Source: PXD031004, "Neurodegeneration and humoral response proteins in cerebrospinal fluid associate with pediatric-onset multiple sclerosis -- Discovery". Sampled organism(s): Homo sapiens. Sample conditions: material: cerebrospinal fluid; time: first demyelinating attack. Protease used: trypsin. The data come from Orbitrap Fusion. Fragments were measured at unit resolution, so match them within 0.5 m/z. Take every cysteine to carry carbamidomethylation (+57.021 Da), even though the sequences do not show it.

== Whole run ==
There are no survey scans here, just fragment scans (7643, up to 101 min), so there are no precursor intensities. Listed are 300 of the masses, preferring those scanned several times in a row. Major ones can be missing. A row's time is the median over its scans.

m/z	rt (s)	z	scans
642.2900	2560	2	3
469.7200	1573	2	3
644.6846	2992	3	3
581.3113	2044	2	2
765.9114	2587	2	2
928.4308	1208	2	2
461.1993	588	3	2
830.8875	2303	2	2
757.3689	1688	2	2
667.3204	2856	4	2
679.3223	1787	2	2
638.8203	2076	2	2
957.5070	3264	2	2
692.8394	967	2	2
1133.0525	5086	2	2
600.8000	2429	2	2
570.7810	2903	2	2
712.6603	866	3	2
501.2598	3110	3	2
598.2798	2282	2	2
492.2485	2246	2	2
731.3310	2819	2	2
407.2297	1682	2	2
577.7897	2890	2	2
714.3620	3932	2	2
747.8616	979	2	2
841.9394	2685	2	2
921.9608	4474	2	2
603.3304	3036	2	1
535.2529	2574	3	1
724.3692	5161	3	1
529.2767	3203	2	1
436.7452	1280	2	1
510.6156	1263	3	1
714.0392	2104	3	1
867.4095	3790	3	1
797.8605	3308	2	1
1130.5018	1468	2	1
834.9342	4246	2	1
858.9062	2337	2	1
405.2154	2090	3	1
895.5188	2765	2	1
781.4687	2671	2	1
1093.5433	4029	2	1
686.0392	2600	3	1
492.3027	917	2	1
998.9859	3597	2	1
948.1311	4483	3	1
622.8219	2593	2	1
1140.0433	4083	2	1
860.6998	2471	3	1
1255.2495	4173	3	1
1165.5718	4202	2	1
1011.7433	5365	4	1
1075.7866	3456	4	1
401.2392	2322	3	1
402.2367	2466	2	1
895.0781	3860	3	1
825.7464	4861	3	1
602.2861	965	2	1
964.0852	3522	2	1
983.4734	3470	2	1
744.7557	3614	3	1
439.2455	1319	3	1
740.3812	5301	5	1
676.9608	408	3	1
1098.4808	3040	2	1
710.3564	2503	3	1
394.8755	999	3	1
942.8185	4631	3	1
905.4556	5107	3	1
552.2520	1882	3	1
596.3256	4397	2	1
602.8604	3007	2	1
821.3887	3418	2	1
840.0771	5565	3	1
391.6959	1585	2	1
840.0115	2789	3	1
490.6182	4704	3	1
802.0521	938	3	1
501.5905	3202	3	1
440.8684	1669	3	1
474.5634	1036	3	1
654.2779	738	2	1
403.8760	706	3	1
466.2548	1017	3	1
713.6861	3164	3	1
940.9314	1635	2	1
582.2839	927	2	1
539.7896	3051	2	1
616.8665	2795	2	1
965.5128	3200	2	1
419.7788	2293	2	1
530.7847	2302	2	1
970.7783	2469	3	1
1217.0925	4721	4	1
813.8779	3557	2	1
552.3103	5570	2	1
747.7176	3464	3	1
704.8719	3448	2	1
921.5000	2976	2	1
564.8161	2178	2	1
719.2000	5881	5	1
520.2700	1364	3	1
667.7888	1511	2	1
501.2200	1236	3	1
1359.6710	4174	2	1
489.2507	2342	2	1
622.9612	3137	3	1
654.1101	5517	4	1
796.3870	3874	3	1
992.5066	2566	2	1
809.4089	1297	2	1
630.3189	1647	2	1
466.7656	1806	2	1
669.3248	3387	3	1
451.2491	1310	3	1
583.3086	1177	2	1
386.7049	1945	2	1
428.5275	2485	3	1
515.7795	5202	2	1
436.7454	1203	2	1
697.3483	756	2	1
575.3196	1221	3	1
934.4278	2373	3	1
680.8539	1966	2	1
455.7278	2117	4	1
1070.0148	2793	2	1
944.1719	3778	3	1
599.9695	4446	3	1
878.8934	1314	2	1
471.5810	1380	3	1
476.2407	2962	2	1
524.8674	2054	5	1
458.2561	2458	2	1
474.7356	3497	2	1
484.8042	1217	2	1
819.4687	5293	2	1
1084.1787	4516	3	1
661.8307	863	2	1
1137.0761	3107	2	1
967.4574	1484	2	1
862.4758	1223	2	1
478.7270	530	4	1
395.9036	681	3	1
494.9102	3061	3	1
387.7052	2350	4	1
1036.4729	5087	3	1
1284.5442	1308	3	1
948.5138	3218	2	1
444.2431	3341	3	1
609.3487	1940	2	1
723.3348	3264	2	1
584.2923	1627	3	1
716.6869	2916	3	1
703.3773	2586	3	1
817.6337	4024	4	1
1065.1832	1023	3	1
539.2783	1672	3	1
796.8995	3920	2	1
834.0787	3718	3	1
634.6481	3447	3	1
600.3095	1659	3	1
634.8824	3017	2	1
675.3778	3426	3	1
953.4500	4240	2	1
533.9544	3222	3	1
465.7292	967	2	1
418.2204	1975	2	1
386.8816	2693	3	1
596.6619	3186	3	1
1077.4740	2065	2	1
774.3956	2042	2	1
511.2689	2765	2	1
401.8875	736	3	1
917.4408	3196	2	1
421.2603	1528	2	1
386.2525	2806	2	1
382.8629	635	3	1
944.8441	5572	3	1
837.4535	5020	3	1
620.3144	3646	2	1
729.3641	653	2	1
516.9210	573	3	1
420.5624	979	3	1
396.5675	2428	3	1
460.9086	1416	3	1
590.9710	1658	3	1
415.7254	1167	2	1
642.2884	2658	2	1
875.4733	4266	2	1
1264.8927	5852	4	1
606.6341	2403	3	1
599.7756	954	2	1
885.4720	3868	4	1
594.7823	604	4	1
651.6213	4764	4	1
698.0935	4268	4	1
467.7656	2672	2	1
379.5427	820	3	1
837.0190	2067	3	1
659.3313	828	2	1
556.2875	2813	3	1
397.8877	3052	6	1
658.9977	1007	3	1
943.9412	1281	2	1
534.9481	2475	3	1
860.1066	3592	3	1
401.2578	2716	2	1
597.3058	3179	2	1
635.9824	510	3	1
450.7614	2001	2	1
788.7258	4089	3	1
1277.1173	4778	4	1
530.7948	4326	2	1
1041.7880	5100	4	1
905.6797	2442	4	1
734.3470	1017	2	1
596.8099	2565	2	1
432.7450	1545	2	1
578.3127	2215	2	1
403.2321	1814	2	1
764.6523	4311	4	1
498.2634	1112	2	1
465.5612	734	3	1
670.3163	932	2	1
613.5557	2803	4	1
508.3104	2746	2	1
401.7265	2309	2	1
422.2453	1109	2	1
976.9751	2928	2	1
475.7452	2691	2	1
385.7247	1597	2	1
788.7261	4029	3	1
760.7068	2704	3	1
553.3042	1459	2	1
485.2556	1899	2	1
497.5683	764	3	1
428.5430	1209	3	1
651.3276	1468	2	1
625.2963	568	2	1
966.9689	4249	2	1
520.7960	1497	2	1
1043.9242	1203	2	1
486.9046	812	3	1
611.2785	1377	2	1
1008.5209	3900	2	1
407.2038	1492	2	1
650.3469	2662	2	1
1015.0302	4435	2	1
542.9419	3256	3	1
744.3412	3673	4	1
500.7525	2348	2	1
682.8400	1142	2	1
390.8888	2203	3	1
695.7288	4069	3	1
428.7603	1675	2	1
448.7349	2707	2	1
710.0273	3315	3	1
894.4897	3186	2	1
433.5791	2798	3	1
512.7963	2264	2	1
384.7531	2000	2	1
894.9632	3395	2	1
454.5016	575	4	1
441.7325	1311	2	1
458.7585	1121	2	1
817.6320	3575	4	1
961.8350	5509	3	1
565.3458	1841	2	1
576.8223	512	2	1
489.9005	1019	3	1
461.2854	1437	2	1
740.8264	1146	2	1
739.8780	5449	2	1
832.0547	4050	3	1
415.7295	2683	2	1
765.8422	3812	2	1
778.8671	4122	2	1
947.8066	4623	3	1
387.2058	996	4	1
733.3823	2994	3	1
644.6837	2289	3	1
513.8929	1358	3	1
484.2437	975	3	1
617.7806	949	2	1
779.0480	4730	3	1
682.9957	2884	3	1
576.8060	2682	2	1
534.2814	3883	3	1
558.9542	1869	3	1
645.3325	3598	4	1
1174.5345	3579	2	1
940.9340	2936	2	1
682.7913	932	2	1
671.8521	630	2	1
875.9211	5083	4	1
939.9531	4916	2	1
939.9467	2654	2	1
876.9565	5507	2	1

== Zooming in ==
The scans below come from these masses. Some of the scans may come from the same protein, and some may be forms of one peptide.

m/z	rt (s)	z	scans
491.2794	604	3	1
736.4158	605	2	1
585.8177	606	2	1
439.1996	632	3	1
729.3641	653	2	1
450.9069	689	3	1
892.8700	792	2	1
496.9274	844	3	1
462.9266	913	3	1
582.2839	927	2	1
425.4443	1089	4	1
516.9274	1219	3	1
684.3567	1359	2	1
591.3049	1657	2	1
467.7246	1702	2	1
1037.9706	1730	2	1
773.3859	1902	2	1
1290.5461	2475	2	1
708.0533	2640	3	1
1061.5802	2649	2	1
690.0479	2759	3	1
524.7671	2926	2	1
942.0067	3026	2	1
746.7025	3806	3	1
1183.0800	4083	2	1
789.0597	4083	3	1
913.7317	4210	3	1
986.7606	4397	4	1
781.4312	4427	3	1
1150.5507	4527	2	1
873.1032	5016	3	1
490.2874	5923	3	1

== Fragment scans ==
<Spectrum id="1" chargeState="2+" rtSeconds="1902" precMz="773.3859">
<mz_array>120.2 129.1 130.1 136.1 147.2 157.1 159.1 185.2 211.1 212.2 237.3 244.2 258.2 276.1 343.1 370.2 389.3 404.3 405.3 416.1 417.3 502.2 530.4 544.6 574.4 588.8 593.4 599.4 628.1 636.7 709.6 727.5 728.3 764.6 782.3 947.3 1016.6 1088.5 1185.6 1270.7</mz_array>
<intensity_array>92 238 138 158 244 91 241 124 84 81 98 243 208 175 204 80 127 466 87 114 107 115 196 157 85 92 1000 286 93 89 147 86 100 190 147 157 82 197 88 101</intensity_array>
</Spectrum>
Suggested sequence: KDDETVDSLGPLEK, 0.99
Peaks accounted for: y1 (147.2); b2 (244.2); y1-H2O (129.1); y2-H2O (258.2); parent-H2O 2+ (764.6); y2 (276.1); y13 2+ (709.6); y3 (389.3); b9 2+ (502.2); b12 (1270.7)

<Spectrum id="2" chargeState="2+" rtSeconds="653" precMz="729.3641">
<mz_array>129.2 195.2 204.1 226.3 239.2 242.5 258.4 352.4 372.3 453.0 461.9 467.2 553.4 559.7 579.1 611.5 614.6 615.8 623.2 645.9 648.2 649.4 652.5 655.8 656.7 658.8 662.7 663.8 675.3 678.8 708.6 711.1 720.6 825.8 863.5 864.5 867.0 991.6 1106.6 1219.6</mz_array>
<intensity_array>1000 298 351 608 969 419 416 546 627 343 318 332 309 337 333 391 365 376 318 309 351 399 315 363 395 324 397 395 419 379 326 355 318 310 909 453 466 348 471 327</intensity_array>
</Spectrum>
Suggested sequence: THLDKPYCAPQK, 0.99
Peaks accounted for: b2 (239.2); y7 (863.5); y3 (372.3); b3 (352.4); y9 (1106.6); y7 isotope (864.5); y11 2+ (678.8); y8 (991.6); b4 (467.2); y10 (1219.6); parent-H2O 2+ (720.6)

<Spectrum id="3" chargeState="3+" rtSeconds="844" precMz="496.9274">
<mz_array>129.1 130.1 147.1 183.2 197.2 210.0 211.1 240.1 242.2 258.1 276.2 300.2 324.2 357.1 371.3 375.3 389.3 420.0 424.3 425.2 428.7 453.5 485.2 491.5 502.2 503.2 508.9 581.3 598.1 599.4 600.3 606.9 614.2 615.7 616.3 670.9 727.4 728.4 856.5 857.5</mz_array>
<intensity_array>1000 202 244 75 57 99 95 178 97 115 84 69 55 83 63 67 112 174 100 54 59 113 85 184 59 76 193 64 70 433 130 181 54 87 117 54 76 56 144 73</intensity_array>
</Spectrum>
Suggested sequence: EQLNELELLMEK, 0.99
Peaks accounted for: y1-H2O (129.1); y1 (147.1); b2-H2O (240.1); b7-H2O 2+ (420.0); b7 (856.5); y10 2+ or y5-NH3 (616.3); b2 (258.1); y3-H2O (389.3); b4 (485.2); y2 (276.2); b6 (727.4); b3 (371.3); y4-H2O (502.2); b7 2+ (428.7); b5 (614.2)

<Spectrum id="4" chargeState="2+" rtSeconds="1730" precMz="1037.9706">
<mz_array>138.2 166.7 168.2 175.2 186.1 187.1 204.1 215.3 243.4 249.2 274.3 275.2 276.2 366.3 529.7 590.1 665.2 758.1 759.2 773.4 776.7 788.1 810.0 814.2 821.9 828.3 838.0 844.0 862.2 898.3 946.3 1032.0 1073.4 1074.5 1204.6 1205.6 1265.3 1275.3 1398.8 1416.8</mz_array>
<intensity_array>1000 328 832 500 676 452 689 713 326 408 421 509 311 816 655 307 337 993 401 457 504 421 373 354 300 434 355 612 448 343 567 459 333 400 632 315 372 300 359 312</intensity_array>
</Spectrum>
Suggested sequence: LTVDDQQAMTGQMAGDHTR, 0.90
Peaks accounted for: b2 (215.3); y11 (1204.6); y1 (175.2); y10 (1073.4); y11 isotope (1205.6)

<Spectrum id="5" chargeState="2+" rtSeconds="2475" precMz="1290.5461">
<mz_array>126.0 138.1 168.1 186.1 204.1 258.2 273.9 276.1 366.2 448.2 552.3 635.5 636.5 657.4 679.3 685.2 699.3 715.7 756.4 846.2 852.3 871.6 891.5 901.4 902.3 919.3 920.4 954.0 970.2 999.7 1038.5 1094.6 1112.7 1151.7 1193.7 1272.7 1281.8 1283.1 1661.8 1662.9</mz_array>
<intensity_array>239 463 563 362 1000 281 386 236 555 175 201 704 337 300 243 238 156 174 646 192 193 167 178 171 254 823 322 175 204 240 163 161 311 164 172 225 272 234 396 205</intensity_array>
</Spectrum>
Suggested sequence: EECEHAYPGQITQNMLCAGDEK, 0.90
Peaks accounted for: b7 (919.3); b6 (756.4); y15 (1661.8); b7 isotope (920.4); parent-H2O 2+ (1281.8); b7-NH3 (902.3); y6 (679.3); b5 (685.2); y2 (276.1); y15 isotope (1662.9); y4 (448.2); b7-H2O (901.4)

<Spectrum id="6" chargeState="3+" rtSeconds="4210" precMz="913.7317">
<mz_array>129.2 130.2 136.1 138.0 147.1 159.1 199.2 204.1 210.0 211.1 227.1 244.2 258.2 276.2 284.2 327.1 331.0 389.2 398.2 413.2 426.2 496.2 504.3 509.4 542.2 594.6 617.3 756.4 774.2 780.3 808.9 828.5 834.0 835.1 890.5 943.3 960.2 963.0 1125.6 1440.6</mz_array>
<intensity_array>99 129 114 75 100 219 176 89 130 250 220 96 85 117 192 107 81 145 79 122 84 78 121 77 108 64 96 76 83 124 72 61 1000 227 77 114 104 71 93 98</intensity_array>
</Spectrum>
Suggested sequence: ENTVTNDWIPEGEEDDDYLDLEK, 0.99
Peaks accounted for: y14 2+ (834.0); b2-NH3 (227.1); imm(W) (159.1); y3 (389.2); y6 (780.3); y4 (504.3); y2 (276.2); b8-NH3 (943.3); imm(Y) (136.1); b3-H2O (327.1); b8 (960.2); y1 (147.1); y1-H2O (129.2); y12 (1440.6); b2 (244.2); y5 (617.3); y9 (1125.6); y2-H2O (258.2); b4-H2O (426.2); b7 (774.2); y15 2+ (890.5); b7-H2O (756.4)

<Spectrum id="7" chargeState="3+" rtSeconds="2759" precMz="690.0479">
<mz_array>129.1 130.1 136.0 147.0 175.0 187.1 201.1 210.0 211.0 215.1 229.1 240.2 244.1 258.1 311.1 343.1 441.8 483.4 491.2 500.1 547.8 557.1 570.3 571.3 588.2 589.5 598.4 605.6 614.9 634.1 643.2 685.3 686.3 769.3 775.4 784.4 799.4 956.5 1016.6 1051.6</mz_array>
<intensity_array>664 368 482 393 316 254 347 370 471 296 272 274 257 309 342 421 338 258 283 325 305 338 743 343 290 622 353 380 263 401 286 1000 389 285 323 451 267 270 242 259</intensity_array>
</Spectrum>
Suggested sequence: EQAALHHLVLTAVDGGIPAR, 0.90
Peaks accounted for: y7 (685.3); y6 (570.3); y8 (784.4); y3 (343.1); y7 isotope (686.3); y6 isotope (571.3); b3-H2O (311.1); b10 2+ or y16 3+ (557.1); b9 2+ or b14 3+ (500.1); y1 (175.0); b2 (258.1); b12 2+ (643.2); b7-H2O or b15-H2O 2+ (769.3); y2-NH3 or y4 2+ (229.1); y10 (956.5); y11-H2O (1051.6)

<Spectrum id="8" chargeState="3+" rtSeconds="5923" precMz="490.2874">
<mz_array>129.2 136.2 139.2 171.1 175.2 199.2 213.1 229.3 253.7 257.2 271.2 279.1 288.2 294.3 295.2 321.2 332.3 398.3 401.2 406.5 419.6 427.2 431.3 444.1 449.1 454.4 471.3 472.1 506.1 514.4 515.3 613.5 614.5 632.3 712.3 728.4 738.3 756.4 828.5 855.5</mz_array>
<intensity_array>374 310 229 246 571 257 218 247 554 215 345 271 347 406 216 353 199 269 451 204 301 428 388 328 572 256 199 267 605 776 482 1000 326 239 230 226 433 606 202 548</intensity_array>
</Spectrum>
Suggested sequence: no confident match

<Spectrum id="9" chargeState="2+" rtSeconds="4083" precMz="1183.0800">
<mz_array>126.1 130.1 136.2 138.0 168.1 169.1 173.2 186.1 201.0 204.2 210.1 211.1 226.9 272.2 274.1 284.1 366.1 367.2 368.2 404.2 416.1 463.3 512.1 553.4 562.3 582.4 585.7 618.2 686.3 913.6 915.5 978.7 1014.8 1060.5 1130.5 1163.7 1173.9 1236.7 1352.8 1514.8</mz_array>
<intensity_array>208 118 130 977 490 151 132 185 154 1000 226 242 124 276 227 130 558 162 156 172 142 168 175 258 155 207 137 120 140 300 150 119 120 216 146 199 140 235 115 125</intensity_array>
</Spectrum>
Suggested sequence: EVYAVTHDLTPTEGWIMQFK, 0.90
Peaks accounted for: y4 (553.4); b2-H2O (211.1); y10 (1236.7); y3-H2O (404.2); b4 (463.3); b5 (562.3); a2 (201.0); b8 (915.5); parent-H2O 2+ (1173.9); imm(Y) (136.2); y17-H2O 2+ (978.7); y1-NH3 (130.1)

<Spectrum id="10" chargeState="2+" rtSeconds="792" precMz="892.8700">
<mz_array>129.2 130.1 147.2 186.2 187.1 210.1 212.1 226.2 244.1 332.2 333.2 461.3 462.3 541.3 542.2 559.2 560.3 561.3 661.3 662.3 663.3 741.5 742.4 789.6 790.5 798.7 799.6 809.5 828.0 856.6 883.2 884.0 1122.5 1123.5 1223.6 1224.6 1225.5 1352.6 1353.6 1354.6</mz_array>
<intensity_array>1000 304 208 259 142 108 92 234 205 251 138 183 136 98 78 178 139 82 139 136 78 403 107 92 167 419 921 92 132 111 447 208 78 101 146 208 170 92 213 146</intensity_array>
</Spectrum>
Suggested sequence: M(ox)GEQEEKM(ox)QEQEEK, 0.90
Peaks accounted for: y1-H2O (129.2); a10 (1224.6); y1 (147.2); y6 (790.5); b9 (1123.5); a11 (1352.6)

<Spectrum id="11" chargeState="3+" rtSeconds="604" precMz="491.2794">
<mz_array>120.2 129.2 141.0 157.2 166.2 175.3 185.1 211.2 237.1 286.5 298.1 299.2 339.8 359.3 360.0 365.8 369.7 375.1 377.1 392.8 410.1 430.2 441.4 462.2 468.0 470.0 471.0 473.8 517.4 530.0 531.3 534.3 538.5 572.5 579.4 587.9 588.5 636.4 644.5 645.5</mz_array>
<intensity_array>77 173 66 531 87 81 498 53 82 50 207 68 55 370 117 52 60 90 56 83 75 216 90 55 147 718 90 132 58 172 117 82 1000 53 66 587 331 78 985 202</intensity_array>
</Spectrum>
Suggested sequence: ALLVHGGHRPSTAR, 0.99
Peaks accounted for: y10 2+ (538.5); y12 2+ (644.5); y9 2+ (470.0); y11 2+ (587.9); a2 (157.2); b2 (185.1); y10 3+ (359.3); y12 3+ (430.2); b3 (298.1); y5 (531.3); y8 2+ (441.4); b5 (534.3)

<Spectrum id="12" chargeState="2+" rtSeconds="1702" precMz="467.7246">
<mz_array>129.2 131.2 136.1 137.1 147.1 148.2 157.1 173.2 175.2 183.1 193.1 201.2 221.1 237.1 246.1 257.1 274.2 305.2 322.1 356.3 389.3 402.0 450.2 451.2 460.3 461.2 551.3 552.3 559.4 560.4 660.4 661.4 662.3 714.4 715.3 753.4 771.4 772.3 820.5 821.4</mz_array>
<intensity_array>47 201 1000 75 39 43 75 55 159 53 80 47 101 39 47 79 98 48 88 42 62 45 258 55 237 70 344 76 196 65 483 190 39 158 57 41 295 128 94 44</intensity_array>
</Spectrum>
Suggested sequence: MANGTADVR, 0.99
Peaks accounted for: y4 (460.3); y1 or a2 (175.2); y7-H2O (714.4); y2 (274.2); y1-H2O (157.1); y4 isotope (461.2); y3 (389.3); b4-H2O (356.3)

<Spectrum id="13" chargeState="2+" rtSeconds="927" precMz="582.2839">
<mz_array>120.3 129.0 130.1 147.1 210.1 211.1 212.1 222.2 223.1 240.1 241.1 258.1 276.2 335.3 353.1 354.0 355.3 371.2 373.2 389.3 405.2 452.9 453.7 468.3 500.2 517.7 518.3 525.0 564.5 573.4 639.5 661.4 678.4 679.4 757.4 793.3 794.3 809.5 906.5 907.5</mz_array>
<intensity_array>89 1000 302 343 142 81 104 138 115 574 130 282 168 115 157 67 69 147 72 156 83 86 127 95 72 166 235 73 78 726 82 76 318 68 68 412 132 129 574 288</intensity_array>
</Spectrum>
Suggested sequence: QEM(ox)IEELQK, 0.85; QEIM(ox)EELQK, 0.10
The order of two neighbouring residues is in doubt.
Peaks accounted for, assuming the first: y1-H2O (129.0); parent-H2O 2+ (573.4); y7 (906.5); b2-H2O (240.1); y1 (147.1); y7 isotope (907.5); b2 (258.1); b4 (518.3); y3-NH3 or y6-H2O 2+ (371.2); y7 2+ (453.7); b3 (405.2)

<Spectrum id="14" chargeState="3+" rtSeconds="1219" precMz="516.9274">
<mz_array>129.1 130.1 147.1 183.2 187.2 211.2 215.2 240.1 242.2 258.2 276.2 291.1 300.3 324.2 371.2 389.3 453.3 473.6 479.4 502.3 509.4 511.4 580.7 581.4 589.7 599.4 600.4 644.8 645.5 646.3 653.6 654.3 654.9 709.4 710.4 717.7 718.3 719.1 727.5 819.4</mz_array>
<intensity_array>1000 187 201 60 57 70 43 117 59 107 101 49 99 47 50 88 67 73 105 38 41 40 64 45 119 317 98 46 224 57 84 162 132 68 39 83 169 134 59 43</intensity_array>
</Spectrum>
Suggested sequence: AGLEDECKTLRQ(deam)K, 0.95
Peaks accounted for: b2 or y1-H2O (129.1); y10-H2O 2+ (645.5); y1 (147.1); y10 2+ (654.3); y9 2+ (589.7); y2-H2O (258.2); y2 (276.2); b3 (242.2); b4 (371.2)

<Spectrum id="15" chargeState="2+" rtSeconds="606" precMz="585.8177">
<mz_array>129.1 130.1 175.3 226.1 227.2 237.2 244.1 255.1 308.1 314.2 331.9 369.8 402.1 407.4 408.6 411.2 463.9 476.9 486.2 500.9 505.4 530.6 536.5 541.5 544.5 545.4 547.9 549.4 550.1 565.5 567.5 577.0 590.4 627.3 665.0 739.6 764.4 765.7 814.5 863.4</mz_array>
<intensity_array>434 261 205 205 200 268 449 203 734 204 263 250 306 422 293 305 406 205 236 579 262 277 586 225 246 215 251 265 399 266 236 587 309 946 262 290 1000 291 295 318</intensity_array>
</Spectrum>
Suggested sequence: VAHVHPHAFR, 0.99
Peaks accounted for: y6 (764.4); y5 (627.3); b3 (308.1); parent-H2O 2+ (577.0); y9 2+ (536.5); y8 2+ (500.9); b4 (407.4); y7 (863.4); y1 (175.3); y5 2+ (314.2)

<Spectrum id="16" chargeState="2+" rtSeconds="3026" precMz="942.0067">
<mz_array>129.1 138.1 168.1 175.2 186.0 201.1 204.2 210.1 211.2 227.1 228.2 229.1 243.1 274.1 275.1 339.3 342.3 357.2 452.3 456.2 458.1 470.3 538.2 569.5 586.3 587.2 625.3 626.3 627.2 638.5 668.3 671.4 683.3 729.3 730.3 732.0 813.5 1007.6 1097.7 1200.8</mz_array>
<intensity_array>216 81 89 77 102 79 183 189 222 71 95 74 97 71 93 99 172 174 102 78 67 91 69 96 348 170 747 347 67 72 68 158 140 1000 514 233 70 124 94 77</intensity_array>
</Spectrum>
Suggested sequence: KGEMPVSGLAVGSTLPSPR, 0.90
Peaks accounted for: b7 (729.3); b6-NH3 (625.3); b7 isotope (730.3); b6-NH3 isotope (626.3); y3-NH3 (342.3); y14 2+ (671.4); b2 (186.0); y5 (569.5); y11 (1097.7); b2-H2O (168.1); y4 (456.2); y1 (175.2)

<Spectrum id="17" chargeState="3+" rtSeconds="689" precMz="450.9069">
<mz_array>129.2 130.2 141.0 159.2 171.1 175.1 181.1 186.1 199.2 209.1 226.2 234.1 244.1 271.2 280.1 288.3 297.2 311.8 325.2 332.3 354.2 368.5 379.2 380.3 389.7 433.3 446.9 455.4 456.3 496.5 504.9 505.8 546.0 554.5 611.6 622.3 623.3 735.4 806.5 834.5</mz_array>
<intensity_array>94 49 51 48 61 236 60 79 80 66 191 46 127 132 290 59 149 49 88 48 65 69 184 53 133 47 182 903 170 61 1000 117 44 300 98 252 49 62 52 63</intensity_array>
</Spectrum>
Suggested sequence: ENVVMRPNHVR, 0.99
Peaks accounted for: y8 2+ (504.9); y7 2+ (455.4); y9 2+ (554.5); y5 (622.3); y1 (175.1); b2-H2O (226.2); y6 2+ (389.7); b2 (244.1); y10 2+ (611.6); b3-H2O (325.2); y5 2+ (311.8); y5 isotope (623.3)

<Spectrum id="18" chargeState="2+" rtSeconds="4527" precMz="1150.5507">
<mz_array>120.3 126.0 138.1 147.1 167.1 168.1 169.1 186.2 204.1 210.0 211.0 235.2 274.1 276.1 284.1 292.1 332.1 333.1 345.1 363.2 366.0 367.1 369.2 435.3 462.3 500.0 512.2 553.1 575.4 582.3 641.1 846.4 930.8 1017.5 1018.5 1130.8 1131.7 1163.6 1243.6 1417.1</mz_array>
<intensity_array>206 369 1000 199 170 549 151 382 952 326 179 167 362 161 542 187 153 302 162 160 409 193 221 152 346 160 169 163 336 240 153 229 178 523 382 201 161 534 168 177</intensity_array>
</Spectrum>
Suggested sequence: AGFSEDDYTALISQNILEGEK, 0.98
Peaks accounted for: y9 (1017.5); y9 isotope (1018.5); y4 (462.3); y5 (575.4); y3 (333.1); imm(F) (120.3); y10 (1130.8); y1 (147.1); y8 (930.8); y11 (1243.6); b4-H2O (345.1); y2 or b3 (276.1); y10 isotope (1131.7); b4 (363.2)

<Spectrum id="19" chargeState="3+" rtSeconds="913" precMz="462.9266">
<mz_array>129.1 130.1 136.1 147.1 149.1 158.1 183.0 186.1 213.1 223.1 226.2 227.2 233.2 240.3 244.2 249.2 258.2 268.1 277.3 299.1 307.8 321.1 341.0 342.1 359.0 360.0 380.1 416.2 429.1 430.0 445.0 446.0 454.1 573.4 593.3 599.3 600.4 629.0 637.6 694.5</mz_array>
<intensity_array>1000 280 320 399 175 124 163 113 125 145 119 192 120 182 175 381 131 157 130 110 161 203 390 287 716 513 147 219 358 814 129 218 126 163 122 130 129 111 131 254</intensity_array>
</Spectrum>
Suggested sequence: none found

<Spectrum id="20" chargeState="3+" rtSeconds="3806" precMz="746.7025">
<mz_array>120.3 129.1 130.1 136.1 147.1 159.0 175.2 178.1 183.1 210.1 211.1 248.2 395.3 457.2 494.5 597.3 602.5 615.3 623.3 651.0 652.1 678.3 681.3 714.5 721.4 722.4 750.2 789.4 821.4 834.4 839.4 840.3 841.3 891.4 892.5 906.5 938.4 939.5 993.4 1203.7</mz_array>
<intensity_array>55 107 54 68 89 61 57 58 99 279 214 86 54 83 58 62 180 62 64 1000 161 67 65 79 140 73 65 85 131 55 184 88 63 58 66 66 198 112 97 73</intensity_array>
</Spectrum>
Suggested sequence: SHPLMDSAVPPIADEPWFTK, 0.90
Peaks accounted for: y11 2+ (651.0); b9 (938.4); b8 (839.4); y10 2+ (602.5); b8-H2O (821.4); b9 isotope (939.5); y1-H2O (129.1); y8 (993.4); y1 (147.1); b8 isotope (840.3); y2 (248.2); y6-H2O (789.4); y10 (1203.7); y5 (678.3); b6 (681.3); b7-H2O (750.2); b12 2+ (623.3); imm(W) (159.0); imm(F) (120.3); y3 (395.3)

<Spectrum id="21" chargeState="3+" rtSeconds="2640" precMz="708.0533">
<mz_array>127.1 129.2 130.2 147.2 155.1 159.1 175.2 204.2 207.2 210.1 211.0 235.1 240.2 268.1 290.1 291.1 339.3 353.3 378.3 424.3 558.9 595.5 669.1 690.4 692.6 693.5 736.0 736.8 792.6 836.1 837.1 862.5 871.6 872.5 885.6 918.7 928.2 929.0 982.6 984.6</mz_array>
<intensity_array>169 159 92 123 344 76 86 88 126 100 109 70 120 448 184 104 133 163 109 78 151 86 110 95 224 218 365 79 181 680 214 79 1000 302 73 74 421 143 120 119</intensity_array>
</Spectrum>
Suggested sequence: GPLLASLSGSTRPPPIEASSGK, 0.99
Peaks accounted for: y18 2+ (871.6); y17 2+ (836.1); b3 (268.1); y19 2+ (928.2); y15 2+ (736.0); b2 (155.1); y14 2+ (692.6); y16 2+ (792.6); a2 (127.1); a4 (353.3); y1-H2O (129.2); y1 (147.2); y10 (982.6); a3 (240.2); b11 or y20 2+ (984.6); y4 (378.3); y2 (204.2); y18-H2O 2+ (862.5); a5 (424.3); y9 (885.6)

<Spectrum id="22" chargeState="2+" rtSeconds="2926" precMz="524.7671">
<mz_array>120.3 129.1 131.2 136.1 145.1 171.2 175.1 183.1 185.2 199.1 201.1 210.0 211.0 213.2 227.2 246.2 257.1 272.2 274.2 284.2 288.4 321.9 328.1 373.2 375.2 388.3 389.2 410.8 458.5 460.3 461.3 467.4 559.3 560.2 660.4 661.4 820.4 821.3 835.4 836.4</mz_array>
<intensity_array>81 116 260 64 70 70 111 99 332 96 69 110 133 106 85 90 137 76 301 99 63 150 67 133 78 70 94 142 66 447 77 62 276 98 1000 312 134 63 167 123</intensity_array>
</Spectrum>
Suggested sequence: AITSSEAVDR, 0.98
Peaks accounted for: b7 (660.4); y4 or b5 (460.3); b2 (185.2); b7 isotope (661.4); b4 (373.2); y1 (175.1); y3 (389.2); y2-H2O (272.2)

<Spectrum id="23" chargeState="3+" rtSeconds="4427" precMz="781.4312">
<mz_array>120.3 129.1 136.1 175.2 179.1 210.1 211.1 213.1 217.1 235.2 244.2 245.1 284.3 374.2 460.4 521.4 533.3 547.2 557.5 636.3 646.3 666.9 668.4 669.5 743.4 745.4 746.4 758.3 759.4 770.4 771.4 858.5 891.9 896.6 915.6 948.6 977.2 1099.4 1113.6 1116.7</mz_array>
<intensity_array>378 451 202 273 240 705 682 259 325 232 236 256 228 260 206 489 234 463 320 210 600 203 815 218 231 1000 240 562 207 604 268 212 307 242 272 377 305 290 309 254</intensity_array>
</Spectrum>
Suggested sequence: LRWWQPFVISNGIVVSGVER, 0.99
Peaks accounted for: y7 (745.4); b5 (770.4); y6 (646.3); y5 (547.2); imm(F) (120.3); b8 2+ (557.5); b8 (1113.6); y1 (175.2); y9 (915.6); b5 isotope (771.4); y11 (1116.7); y7 isotope (746.4); y8 (858.5); y4 (460.4); b2 2+ (136.1)

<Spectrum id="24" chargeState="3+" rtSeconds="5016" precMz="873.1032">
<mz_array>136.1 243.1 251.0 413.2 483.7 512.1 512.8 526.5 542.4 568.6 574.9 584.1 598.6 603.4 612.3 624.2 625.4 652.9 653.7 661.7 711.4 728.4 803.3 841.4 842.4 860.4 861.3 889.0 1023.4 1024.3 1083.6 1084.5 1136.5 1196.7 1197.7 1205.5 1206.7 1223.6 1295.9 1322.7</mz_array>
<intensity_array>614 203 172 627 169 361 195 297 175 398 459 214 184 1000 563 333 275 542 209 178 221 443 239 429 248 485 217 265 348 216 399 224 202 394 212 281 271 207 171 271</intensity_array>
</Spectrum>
Suggested sequence: LWGRVVERVEAGGGVGPFQACGCR, 0.90
Peaks accounted for: b5 (612.3); b17 2+ (860.4); y13 (1322.7); b6 (711.4); y13 2+ (661.7); b11 (1295.9)

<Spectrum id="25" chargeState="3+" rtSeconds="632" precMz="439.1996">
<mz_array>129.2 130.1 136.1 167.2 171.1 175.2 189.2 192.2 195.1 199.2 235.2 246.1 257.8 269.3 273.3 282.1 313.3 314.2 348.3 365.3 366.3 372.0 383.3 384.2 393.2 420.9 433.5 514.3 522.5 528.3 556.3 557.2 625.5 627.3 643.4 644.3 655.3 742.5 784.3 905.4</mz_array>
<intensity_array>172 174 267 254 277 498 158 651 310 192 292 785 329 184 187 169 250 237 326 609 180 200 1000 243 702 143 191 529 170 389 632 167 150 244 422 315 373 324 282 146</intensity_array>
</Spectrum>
Suggested sequence: ESGHYVEMHAR, 0.99
Peaks accounted for: y3 (383.3); y2 or a3 (246.1); y3 2+ (192.2); b5-H2O (556.3); y3-H2O (365.3); y4 (514.3); y1 (175.2); y5 (643.4); y4 2+ (257.8); y8 3+ (348.3); y6 (742.5); b7-H2O (784.3); imm(Y) (136.1); y5-H2O 2+ (313.3); y3 isotope (384.2); y6 2+ (372.0); b2-H2O (199.2); parent-H2O 3+ (433.5); y3-H2O isotope (366.3); b5-H2O isotope (557.2); a2 (189.2); y7 (905.4)

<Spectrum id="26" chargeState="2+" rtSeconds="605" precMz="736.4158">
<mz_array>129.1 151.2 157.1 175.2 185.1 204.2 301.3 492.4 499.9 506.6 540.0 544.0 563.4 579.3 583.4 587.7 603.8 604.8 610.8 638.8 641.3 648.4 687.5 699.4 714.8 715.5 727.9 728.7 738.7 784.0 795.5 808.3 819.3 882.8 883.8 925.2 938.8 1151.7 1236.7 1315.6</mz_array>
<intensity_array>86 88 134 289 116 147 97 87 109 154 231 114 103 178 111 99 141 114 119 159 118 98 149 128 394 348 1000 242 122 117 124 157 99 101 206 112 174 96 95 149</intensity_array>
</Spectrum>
Suggested sequence: ALLVHGGHRPSTAR, 0.99
Peaks accounted for: parent-H2O 2+ (727.9); y1 (175.2); y9 (938.8); y6 (687.5); a2 or y1-H2O (157.1); b2 (185.1); a6 or b11 2+ (563.4); b7 (648.4)

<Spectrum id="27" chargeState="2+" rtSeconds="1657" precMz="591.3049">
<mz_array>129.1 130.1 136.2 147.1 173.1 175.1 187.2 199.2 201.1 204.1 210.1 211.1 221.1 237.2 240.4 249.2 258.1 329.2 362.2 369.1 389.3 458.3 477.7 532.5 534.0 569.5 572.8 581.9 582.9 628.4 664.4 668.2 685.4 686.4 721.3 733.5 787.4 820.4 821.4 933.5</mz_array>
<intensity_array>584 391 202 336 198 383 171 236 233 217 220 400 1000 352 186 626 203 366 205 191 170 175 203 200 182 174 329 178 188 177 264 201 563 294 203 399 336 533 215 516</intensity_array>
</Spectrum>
Suggested sequence: TFLSPATSETK, 0.70; something unlisted, 0.30
Peaks accounted for: a2 (221.1); b2 (249.2); y1-H2O (129.1); y8 (820.4); y9 (933.5); y7 (733.5); y1 (147.1); y8 isotope (821.4); b3 (362.2); y9-H2O 2+ (458.3)

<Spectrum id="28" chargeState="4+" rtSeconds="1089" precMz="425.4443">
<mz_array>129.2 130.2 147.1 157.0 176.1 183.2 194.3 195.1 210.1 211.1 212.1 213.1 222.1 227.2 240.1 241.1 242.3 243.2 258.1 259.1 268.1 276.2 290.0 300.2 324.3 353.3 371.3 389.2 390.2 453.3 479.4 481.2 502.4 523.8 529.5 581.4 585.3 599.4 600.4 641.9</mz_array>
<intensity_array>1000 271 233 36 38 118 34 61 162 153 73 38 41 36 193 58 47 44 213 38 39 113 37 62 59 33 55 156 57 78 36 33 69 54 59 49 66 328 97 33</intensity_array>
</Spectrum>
Suggested sequence: EMQDVQGALQCYTR, 0.60; something unlisted, 0.40
Peaks accounted for: y4 (599.4); y2-H2O (258.1); b3 (389.2); y2 (276.2); y4 isotope (600.4); b5-H2O (585.3); b3 isotope (390.2); b3-H2O (371.3); y4-H2O (581.4)

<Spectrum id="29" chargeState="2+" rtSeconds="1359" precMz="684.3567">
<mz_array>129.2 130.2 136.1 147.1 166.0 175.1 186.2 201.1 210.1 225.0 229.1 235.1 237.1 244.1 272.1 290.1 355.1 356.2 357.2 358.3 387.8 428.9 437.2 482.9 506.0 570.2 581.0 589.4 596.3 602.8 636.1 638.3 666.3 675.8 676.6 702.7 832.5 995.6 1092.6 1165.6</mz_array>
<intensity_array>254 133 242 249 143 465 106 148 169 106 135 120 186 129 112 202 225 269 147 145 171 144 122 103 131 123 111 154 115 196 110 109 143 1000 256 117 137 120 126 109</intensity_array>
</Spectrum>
Suggested sequence: RAEAIGYAYPTR, 0.90
Peaks accounted for: parent-H2O 2+ (675.8); y1 (175.1); y3-NH3 (356.2); a1 (129.2); imm(Y) (136.1); y3-H2O (355.1); b2-H2O (210.1); b8 (832.5); b10 (1092.6); b9 (995.6)

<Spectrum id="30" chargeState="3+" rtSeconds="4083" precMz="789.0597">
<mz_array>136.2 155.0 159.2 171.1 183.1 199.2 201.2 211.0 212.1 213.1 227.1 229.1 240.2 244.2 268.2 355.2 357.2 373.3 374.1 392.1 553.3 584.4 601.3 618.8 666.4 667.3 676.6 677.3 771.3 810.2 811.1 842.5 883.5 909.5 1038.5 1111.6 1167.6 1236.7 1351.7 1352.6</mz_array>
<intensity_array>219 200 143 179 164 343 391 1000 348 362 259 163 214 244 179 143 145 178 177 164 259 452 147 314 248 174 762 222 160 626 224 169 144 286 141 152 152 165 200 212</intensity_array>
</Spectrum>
Suggested sequence: EVYAVTHDLTPTEGWIMQFK, 0.90
Peaks accounted for: b2-H2O (211.0); a2 (201.2); y10 2+ (618.8); y7 (909.5); y4 (553.3); y5 (666.4); imm(Y) (136.2); y10 (1236.7); b3 (392.1); b2 (229.1); b10-H2O (1111.6); imm(W) (159.2); y8 (1038.5)

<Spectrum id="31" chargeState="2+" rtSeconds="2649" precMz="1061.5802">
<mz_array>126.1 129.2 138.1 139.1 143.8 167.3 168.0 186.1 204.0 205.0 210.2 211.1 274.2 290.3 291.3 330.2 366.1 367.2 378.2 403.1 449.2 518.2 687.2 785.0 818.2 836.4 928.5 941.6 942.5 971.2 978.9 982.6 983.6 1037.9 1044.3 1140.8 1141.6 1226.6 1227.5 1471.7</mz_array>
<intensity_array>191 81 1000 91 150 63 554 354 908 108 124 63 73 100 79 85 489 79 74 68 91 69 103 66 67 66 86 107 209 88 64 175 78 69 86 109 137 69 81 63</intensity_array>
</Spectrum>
The same neutral mass as scan 21, at another charge and at about the same time. The peaks in common include scan 21's y2, y4, y10, y17 2+ and y19 2+.
Suggested sequence: GPLLASLSGSTRPPPIEASSGK, 0.90
Peaks accounted for: y2 (204.0); y2-H2O (186.1); y10 (982.6); b12 (1140.8); y5 (449.2); y19 2+ (928.5); y1-H2O (129.2); y10 isotope (983.6); y4 (378.2); y3-NH3 (274.2); y17 2+ (836.4)

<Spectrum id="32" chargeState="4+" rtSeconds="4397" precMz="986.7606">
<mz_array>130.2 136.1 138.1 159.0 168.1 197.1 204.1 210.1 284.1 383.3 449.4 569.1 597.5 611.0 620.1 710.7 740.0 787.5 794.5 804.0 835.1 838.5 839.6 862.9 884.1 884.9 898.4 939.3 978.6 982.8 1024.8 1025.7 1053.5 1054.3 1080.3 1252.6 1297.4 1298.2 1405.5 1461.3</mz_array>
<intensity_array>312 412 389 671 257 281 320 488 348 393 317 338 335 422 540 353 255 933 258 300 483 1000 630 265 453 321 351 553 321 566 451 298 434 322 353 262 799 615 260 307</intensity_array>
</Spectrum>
Suggested sequence: RILTILQWLTLPDHERPSVYAFYSEQPDFSGHK, 0.90
Peaks accounted for: b7 or y14 2+ (838.5); y7 (787.5); y22 2+ (1297.4); imm(W) (159.0); b10 2+ (620.1); b8 (1024.8); b26 3+ (1053.5); imm(Y) (136.1); b3 (383.3); b6 (710.7); y2 (284.1); b5 (597.5); b8 isotope (1025.7); b21 2+ (1252.6); y20 3+ (794.5)

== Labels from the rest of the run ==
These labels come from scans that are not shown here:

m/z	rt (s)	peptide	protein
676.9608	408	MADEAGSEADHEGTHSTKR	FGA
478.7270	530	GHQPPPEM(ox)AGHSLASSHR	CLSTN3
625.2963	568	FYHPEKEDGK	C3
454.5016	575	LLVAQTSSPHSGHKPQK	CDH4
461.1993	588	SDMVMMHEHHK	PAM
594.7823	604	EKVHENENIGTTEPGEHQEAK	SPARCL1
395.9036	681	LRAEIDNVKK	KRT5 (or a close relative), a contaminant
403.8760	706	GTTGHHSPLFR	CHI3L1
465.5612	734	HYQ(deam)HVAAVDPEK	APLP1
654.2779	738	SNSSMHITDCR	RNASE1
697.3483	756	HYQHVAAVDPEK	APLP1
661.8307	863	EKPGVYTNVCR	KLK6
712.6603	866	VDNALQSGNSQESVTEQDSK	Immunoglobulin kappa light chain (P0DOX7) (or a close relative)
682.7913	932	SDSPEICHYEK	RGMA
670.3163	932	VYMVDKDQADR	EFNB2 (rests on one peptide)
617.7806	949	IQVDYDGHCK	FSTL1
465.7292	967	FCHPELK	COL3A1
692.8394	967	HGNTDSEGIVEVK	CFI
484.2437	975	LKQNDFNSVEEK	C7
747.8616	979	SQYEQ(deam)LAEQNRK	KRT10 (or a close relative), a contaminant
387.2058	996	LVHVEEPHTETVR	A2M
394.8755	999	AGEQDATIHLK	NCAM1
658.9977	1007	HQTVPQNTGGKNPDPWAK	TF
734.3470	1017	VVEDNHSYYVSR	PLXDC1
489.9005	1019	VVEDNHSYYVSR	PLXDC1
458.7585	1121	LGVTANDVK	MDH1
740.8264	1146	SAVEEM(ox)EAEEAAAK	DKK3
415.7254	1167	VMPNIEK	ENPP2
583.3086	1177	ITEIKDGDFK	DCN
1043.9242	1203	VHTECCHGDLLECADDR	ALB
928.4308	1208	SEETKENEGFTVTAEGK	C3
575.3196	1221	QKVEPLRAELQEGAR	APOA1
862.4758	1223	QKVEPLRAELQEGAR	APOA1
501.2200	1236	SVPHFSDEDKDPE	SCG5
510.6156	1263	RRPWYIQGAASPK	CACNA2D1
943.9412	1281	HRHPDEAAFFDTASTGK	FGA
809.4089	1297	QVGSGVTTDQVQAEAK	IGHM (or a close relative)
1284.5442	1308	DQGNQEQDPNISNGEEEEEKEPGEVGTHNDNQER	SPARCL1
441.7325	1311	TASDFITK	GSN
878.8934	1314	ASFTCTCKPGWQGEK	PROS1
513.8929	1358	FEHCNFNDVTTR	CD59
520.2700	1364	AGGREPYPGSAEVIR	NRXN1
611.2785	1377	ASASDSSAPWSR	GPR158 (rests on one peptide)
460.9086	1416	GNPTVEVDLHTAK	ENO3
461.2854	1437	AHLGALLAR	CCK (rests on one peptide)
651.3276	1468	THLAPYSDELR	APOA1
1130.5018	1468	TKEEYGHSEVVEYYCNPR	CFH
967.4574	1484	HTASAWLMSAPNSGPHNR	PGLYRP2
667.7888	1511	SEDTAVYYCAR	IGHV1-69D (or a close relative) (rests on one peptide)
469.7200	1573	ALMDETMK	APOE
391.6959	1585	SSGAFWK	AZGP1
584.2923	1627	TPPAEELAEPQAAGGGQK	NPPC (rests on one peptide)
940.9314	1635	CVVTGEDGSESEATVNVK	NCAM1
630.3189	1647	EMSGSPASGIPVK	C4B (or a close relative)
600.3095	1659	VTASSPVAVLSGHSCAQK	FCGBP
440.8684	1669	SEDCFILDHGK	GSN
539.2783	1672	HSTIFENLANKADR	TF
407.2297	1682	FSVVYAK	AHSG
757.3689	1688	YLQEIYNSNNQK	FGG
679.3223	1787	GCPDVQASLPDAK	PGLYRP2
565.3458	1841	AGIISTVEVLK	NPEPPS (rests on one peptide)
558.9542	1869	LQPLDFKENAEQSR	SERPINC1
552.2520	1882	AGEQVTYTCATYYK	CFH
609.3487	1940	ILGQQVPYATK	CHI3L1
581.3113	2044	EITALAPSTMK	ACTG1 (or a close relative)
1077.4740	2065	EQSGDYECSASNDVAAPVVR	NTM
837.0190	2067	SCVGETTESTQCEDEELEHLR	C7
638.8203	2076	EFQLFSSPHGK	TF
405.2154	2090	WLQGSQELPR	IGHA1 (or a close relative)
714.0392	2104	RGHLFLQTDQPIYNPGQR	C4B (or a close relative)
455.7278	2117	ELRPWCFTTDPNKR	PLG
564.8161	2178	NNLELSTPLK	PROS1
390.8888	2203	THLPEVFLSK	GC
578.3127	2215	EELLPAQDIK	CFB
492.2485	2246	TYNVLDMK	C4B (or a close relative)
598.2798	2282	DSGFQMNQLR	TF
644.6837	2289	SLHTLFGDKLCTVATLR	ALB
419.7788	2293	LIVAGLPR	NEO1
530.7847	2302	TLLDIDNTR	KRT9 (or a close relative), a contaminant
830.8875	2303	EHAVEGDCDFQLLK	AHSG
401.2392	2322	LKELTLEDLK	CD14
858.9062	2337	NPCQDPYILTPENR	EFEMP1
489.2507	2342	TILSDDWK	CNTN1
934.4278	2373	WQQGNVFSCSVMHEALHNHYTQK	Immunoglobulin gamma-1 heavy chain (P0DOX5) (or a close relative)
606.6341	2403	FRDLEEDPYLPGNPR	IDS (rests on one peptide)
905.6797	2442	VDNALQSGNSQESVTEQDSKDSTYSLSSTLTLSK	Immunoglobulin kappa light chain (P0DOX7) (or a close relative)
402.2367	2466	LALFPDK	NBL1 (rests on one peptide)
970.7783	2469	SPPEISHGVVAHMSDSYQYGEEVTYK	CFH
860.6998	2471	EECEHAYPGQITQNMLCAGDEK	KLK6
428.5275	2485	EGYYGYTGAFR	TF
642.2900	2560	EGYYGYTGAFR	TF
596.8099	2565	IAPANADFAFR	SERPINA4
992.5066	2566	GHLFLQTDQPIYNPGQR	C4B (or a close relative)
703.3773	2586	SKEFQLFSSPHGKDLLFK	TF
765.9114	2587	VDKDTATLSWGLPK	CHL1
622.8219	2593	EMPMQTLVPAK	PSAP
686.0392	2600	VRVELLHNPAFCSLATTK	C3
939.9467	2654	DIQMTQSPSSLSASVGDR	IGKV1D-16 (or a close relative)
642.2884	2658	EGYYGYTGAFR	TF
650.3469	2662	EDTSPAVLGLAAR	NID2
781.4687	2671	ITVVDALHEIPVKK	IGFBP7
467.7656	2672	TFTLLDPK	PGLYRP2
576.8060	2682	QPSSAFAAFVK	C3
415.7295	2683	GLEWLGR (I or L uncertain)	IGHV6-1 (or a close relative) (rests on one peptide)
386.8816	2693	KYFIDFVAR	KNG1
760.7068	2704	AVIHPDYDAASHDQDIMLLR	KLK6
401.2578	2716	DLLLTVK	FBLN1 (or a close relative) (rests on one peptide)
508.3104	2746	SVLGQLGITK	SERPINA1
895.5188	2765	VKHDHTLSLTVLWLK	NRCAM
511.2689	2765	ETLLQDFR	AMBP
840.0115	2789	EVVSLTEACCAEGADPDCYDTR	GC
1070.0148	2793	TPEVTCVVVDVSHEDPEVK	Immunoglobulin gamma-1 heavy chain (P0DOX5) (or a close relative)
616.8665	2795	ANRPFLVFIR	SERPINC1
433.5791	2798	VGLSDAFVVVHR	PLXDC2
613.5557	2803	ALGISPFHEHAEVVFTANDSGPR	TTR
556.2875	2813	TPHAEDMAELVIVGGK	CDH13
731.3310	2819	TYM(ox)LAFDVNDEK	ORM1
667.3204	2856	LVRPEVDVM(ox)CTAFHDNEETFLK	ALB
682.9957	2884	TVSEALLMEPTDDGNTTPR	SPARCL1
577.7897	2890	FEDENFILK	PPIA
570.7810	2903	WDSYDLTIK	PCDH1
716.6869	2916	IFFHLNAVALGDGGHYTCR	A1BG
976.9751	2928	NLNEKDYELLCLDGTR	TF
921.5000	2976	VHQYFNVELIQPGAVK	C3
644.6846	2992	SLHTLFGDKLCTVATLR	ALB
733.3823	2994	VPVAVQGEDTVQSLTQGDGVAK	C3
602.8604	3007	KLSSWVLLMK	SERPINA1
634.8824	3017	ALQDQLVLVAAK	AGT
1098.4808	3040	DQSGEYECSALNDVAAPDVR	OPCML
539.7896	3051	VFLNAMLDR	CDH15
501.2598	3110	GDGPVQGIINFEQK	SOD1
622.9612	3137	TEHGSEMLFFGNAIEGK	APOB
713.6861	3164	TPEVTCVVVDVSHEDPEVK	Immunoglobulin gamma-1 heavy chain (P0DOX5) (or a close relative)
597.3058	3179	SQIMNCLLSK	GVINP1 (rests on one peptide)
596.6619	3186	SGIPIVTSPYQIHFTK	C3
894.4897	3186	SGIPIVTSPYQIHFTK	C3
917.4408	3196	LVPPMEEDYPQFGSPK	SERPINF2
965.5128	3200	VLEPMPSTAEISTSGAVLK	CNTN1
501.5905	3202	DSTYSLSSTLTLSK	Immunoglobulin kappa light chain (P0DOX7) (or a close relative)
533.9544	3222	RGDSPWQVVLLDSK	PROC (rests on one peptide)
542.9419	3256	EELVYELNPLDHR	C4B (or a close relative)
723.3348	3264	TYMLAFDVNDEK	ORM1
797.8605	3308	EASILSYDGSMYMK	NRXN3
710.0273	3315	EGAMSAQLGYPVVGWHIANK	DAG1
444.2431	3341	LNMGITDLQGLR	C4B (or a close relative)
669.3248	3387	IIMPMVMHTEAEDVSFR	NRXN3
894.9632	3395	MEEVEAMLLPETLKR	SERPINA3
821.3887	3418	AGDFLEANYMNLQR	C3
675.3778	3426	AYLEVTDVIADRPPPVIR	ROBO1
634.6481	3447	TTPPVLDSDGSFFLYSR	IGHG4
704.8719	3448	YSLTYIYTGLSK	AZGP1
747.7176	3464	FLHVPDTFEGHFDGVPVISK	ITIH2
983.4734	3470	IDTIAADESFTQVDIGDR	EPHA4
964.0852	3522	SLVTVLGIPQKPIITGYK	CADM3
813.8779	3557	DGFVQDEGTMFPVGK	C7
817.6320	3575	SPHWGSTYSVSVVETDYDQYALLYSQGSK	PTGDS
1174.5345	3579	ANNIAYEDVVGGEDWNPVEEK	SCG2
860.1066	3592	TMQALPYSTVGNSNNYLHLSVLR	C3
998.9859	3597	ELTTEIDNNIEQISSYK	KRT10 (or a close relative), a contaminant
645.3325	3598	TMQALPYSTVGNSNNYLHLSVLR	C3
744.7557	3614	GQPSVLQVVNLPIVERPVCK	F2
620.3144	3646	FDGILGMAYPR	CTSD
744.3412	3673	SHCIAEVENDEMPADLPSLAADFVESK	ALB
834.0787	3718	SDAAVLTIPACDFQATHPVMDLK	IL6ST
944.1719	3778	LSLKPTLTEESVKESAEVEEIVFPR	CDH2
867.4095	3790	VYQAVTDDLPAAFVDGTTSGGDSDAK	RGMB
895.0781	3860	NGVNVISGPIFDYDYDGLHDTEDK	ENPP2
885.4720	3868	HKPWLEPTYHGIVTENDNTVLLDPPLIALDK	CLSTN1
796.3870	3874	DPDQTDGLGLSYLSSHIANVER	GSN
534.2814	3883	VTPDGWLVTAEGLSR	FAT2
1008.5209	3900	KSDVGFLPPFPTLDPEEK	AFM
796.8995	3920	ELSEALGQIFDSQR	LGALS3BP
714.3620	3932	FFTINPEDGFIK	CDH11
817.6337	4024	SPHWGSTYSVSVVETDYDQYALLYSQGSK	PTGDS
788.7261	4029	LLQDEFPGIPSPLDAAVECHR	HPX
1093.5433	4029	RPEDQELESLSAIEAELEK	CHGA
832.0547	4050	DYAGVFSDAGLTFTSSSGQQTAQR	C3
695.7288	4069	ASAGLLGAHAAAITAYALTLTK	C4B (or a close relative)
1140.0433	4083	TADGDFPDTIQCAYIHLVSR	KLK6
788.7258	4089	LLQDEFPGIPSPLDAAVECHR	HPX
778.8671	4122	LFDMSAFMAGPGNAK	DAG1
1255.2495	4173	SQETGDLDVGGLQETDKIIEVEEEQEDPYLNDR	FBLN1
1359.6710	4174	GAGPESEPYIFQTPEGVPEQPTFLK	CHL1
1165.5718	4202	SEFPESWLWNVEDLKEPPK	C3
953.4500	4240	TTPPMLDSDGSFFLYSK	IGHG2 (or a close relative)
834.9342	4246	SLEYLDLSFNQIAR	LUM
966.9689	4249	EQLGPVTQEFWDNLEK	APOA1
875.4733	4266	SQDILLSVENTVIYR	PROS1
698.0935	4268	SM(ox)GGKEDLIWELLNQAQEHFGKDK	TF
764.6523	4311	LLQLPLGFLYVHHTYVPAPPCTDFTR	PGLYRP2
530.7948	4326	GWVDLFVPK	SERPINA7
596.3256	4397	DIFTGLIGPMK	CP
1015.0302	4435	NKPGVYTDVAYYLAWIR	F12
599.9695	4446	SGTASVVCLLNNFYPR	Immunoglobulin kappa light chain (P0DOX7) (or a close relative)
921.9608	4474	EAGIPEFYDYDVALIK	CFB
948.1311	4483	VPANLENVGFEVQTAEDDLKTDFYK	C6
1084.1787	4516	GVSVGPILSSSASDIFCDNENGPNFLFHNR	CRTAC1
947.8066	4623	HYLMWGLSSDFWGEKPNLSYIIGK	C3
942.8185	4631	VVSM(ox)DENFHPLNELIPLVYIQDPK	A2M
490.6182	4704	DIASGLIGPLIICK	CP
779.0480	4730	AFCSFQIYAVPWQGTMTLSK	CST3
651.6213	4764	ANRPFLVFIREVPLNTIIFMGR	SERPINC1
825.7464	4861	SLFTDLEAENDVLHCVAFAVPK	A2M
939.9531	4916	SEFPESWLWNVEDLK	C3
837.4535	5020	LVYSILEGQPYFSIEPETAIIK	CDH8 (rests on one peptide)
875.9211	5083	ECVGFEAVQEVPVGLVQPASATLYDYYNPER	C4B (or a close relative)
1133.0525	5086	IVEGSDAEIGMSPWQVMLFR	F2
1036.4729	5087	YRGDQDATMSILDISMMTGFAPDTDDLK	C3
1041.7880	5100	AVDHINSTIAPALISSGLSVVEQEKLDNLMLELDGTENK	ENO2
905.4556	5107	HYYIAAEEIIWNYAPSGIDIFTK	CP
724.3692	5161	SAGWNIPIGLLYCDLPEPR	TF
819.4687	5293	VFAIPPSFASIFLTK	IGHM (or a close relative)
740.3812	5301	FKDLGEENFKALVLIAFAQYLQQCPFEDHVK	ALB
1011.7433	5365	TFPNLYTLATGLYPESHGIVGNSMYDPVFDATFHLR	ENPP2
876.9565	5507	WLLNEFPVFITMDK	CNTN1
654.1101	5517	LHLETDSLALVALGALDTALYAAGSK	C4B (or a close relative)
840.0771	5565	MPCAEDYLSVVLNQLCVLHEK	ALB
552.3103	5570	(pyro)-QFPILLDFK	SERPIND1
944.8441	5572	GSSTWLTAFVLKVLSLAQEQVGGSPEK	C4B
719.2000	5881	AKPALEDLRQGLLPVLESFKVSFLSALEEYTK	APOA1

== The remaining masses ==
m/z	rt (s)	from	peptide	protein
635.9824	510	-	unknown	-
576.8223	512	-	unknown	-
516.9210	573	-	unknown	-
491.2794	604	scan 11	ALLVHGGHRPSTAR	MEGF8
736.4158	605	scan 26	ALLVHGGHRPSTAR	MEGF8
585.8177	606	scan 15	VAHVHPHAFR	RTN4R
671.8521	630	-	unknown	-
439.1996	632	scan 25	ESGHYVEMHAR	RGMB
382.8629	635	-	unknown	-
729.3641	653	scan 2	THLDKPYCAPQK	CACHD1
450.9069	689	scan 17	ENVVMRPNHVR	WFIKKN2
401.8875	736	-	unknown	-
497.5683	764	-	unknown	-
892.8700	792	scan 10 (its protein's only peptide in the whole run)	M(ox)GEQEEKM(ox)QEQEEK	GOLGA6L22 (rests on one peptide)
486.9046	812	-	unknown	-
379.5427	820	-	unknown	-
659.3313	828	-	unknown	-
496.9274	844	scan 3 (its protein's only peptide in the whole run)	EQLNELELLMEK	DNA2 (rests on one peptide)
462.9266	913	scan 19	unknown	-
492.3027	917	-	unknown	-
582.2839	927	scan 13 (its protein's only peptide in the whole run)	QEM(ox)IEELQK	ERCC3 (rests on one peptide)
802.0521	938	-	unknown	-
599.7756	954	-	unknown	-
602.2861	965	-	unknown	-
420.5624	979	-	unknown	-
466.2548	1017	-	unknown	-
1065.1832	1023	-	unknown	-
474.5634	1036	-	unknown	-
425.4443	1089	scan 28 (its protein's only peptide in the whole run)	EMQDVQGALQCYTR (uncertain)	OGT, if the peptide is right (rests on one peptide)
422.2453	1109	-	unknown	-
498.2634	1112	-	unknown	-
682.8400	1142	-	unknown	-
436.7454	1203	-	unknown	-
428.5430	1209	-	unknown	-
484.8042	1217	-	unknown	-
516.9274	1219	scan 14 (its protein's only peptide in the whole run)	AGLEDECKTLRQ(deam)K	MIA3 (rests on one peptide)
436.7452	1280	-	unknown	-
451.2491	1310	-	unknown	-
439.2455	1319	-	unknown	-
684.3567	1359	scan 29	RAEAIGYAYPTR	C16orf89
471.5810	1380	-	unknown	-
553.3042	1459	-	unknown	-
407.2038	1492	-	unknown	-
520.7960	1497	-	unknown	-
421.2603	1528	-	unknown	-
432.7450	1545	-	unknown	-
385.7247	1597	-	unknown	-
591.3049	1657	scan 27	TFLSPATSETK (uncertain)	CACHD1, if the peptide is right
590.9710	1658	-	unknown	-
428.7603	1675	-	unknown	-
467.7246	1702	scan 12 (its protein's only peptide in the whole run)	MANGTADVR	DYNC2H1 (rests on one peptide)
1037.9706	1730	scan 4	LTVDDQQAMTGQMAGDHTR	NRXN1
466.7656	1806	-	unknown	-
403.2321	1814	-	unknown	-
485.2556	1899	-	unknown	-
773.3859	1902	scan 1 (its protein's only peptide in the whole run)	KDDETVDSLGPLEK	CDC23 (rests on one peptide)
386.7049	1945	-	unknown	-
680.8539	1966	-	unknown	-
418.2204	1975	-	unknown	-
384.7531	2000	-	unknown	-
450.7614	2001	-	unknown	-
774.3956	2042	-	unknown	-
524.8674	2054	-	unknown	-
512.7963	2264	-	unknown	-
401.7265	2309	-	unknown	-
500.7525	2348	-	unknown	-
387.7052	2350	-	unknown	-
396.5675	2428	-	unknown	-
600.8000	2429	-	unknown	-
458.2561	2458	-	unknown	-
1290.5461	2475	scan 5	EECEHAYPGQITQNMLCAGDEK	KLK6
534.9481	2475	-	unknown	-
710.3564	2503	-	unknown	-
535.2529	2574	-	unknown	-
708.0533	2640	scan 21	GPLLASLSGSTRPPPIEASSGK	MEGF8
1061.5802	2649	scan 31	GPLLASLSGSTRPPPIEASSGK	MEGF8
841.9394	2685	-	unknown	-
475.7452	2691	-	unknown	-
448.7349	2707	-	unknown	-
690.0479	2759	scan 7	EQAALHHLVLTAVDGGIPAR	PCDHAC2
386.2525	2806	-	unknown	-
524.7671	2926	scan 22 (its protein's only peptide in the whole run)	AITSSEAVDR	RBM48 (rests on one peptide)
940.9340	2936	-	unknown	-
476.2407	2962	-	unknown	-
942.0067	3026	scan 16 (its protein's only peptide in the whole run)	KGEMPVSGLAVGSTLPSPR	GON4L (rests on one peptide)
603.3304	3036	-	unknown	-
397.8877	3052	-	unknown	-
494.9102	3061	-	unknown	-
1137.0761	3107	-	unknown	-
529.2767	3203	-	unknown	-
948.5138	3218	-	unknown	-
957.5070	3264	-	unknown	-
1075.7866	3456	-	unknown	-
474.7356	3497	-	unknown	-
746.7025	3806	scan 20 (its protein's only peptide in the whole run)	SHPLMDSAVPPIADEPWFTK	SEMA6D (rests on one peptide)
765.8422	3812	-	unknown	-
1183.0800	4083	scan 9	EVYAVTHDLTPTEGWIMQFK	RELN
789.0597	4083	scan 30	EVYAVTHDLTPTEGWIMQFK	RELN
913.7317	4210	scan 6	ENTVTNDWIPEGEEDDDYLDLEK	SERPIND1
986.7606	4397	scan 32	RILTILQWLTLPDHERPSVYAFYSEQPDFSGHK	ENPP2
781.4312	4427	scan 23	LRWWQPFVISNGIVVSGVER	RELN
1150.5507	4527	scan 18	AGFSEDDYTALISQNILEGEK	CDH4
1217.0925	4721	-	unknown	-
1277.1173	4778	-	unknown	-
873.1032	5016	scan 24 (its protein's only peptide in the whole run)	LWGRVVERVEAGGGVGPFQACGCR	SIRT3 (rests on one peptide)
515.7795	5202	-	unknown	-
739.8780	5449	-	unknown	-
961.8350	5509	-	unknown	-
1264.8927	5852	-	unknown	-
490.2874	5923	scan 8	unknown	-

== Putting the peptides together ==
- Scans 9, 23 and 30: 2 peptides of Reelin (RELN, P78509). These scans cover residues 2739-2758 and 3019-3038 of its 3460 residues.
- Scans 11, 21, 26 and 31: 2 peptides of Multiple epidermal growth factor-like domains protein 8 (MEGF8, Q7Z7M0). These scans cover residues 96-117 and 402-415 of its 2845 residues.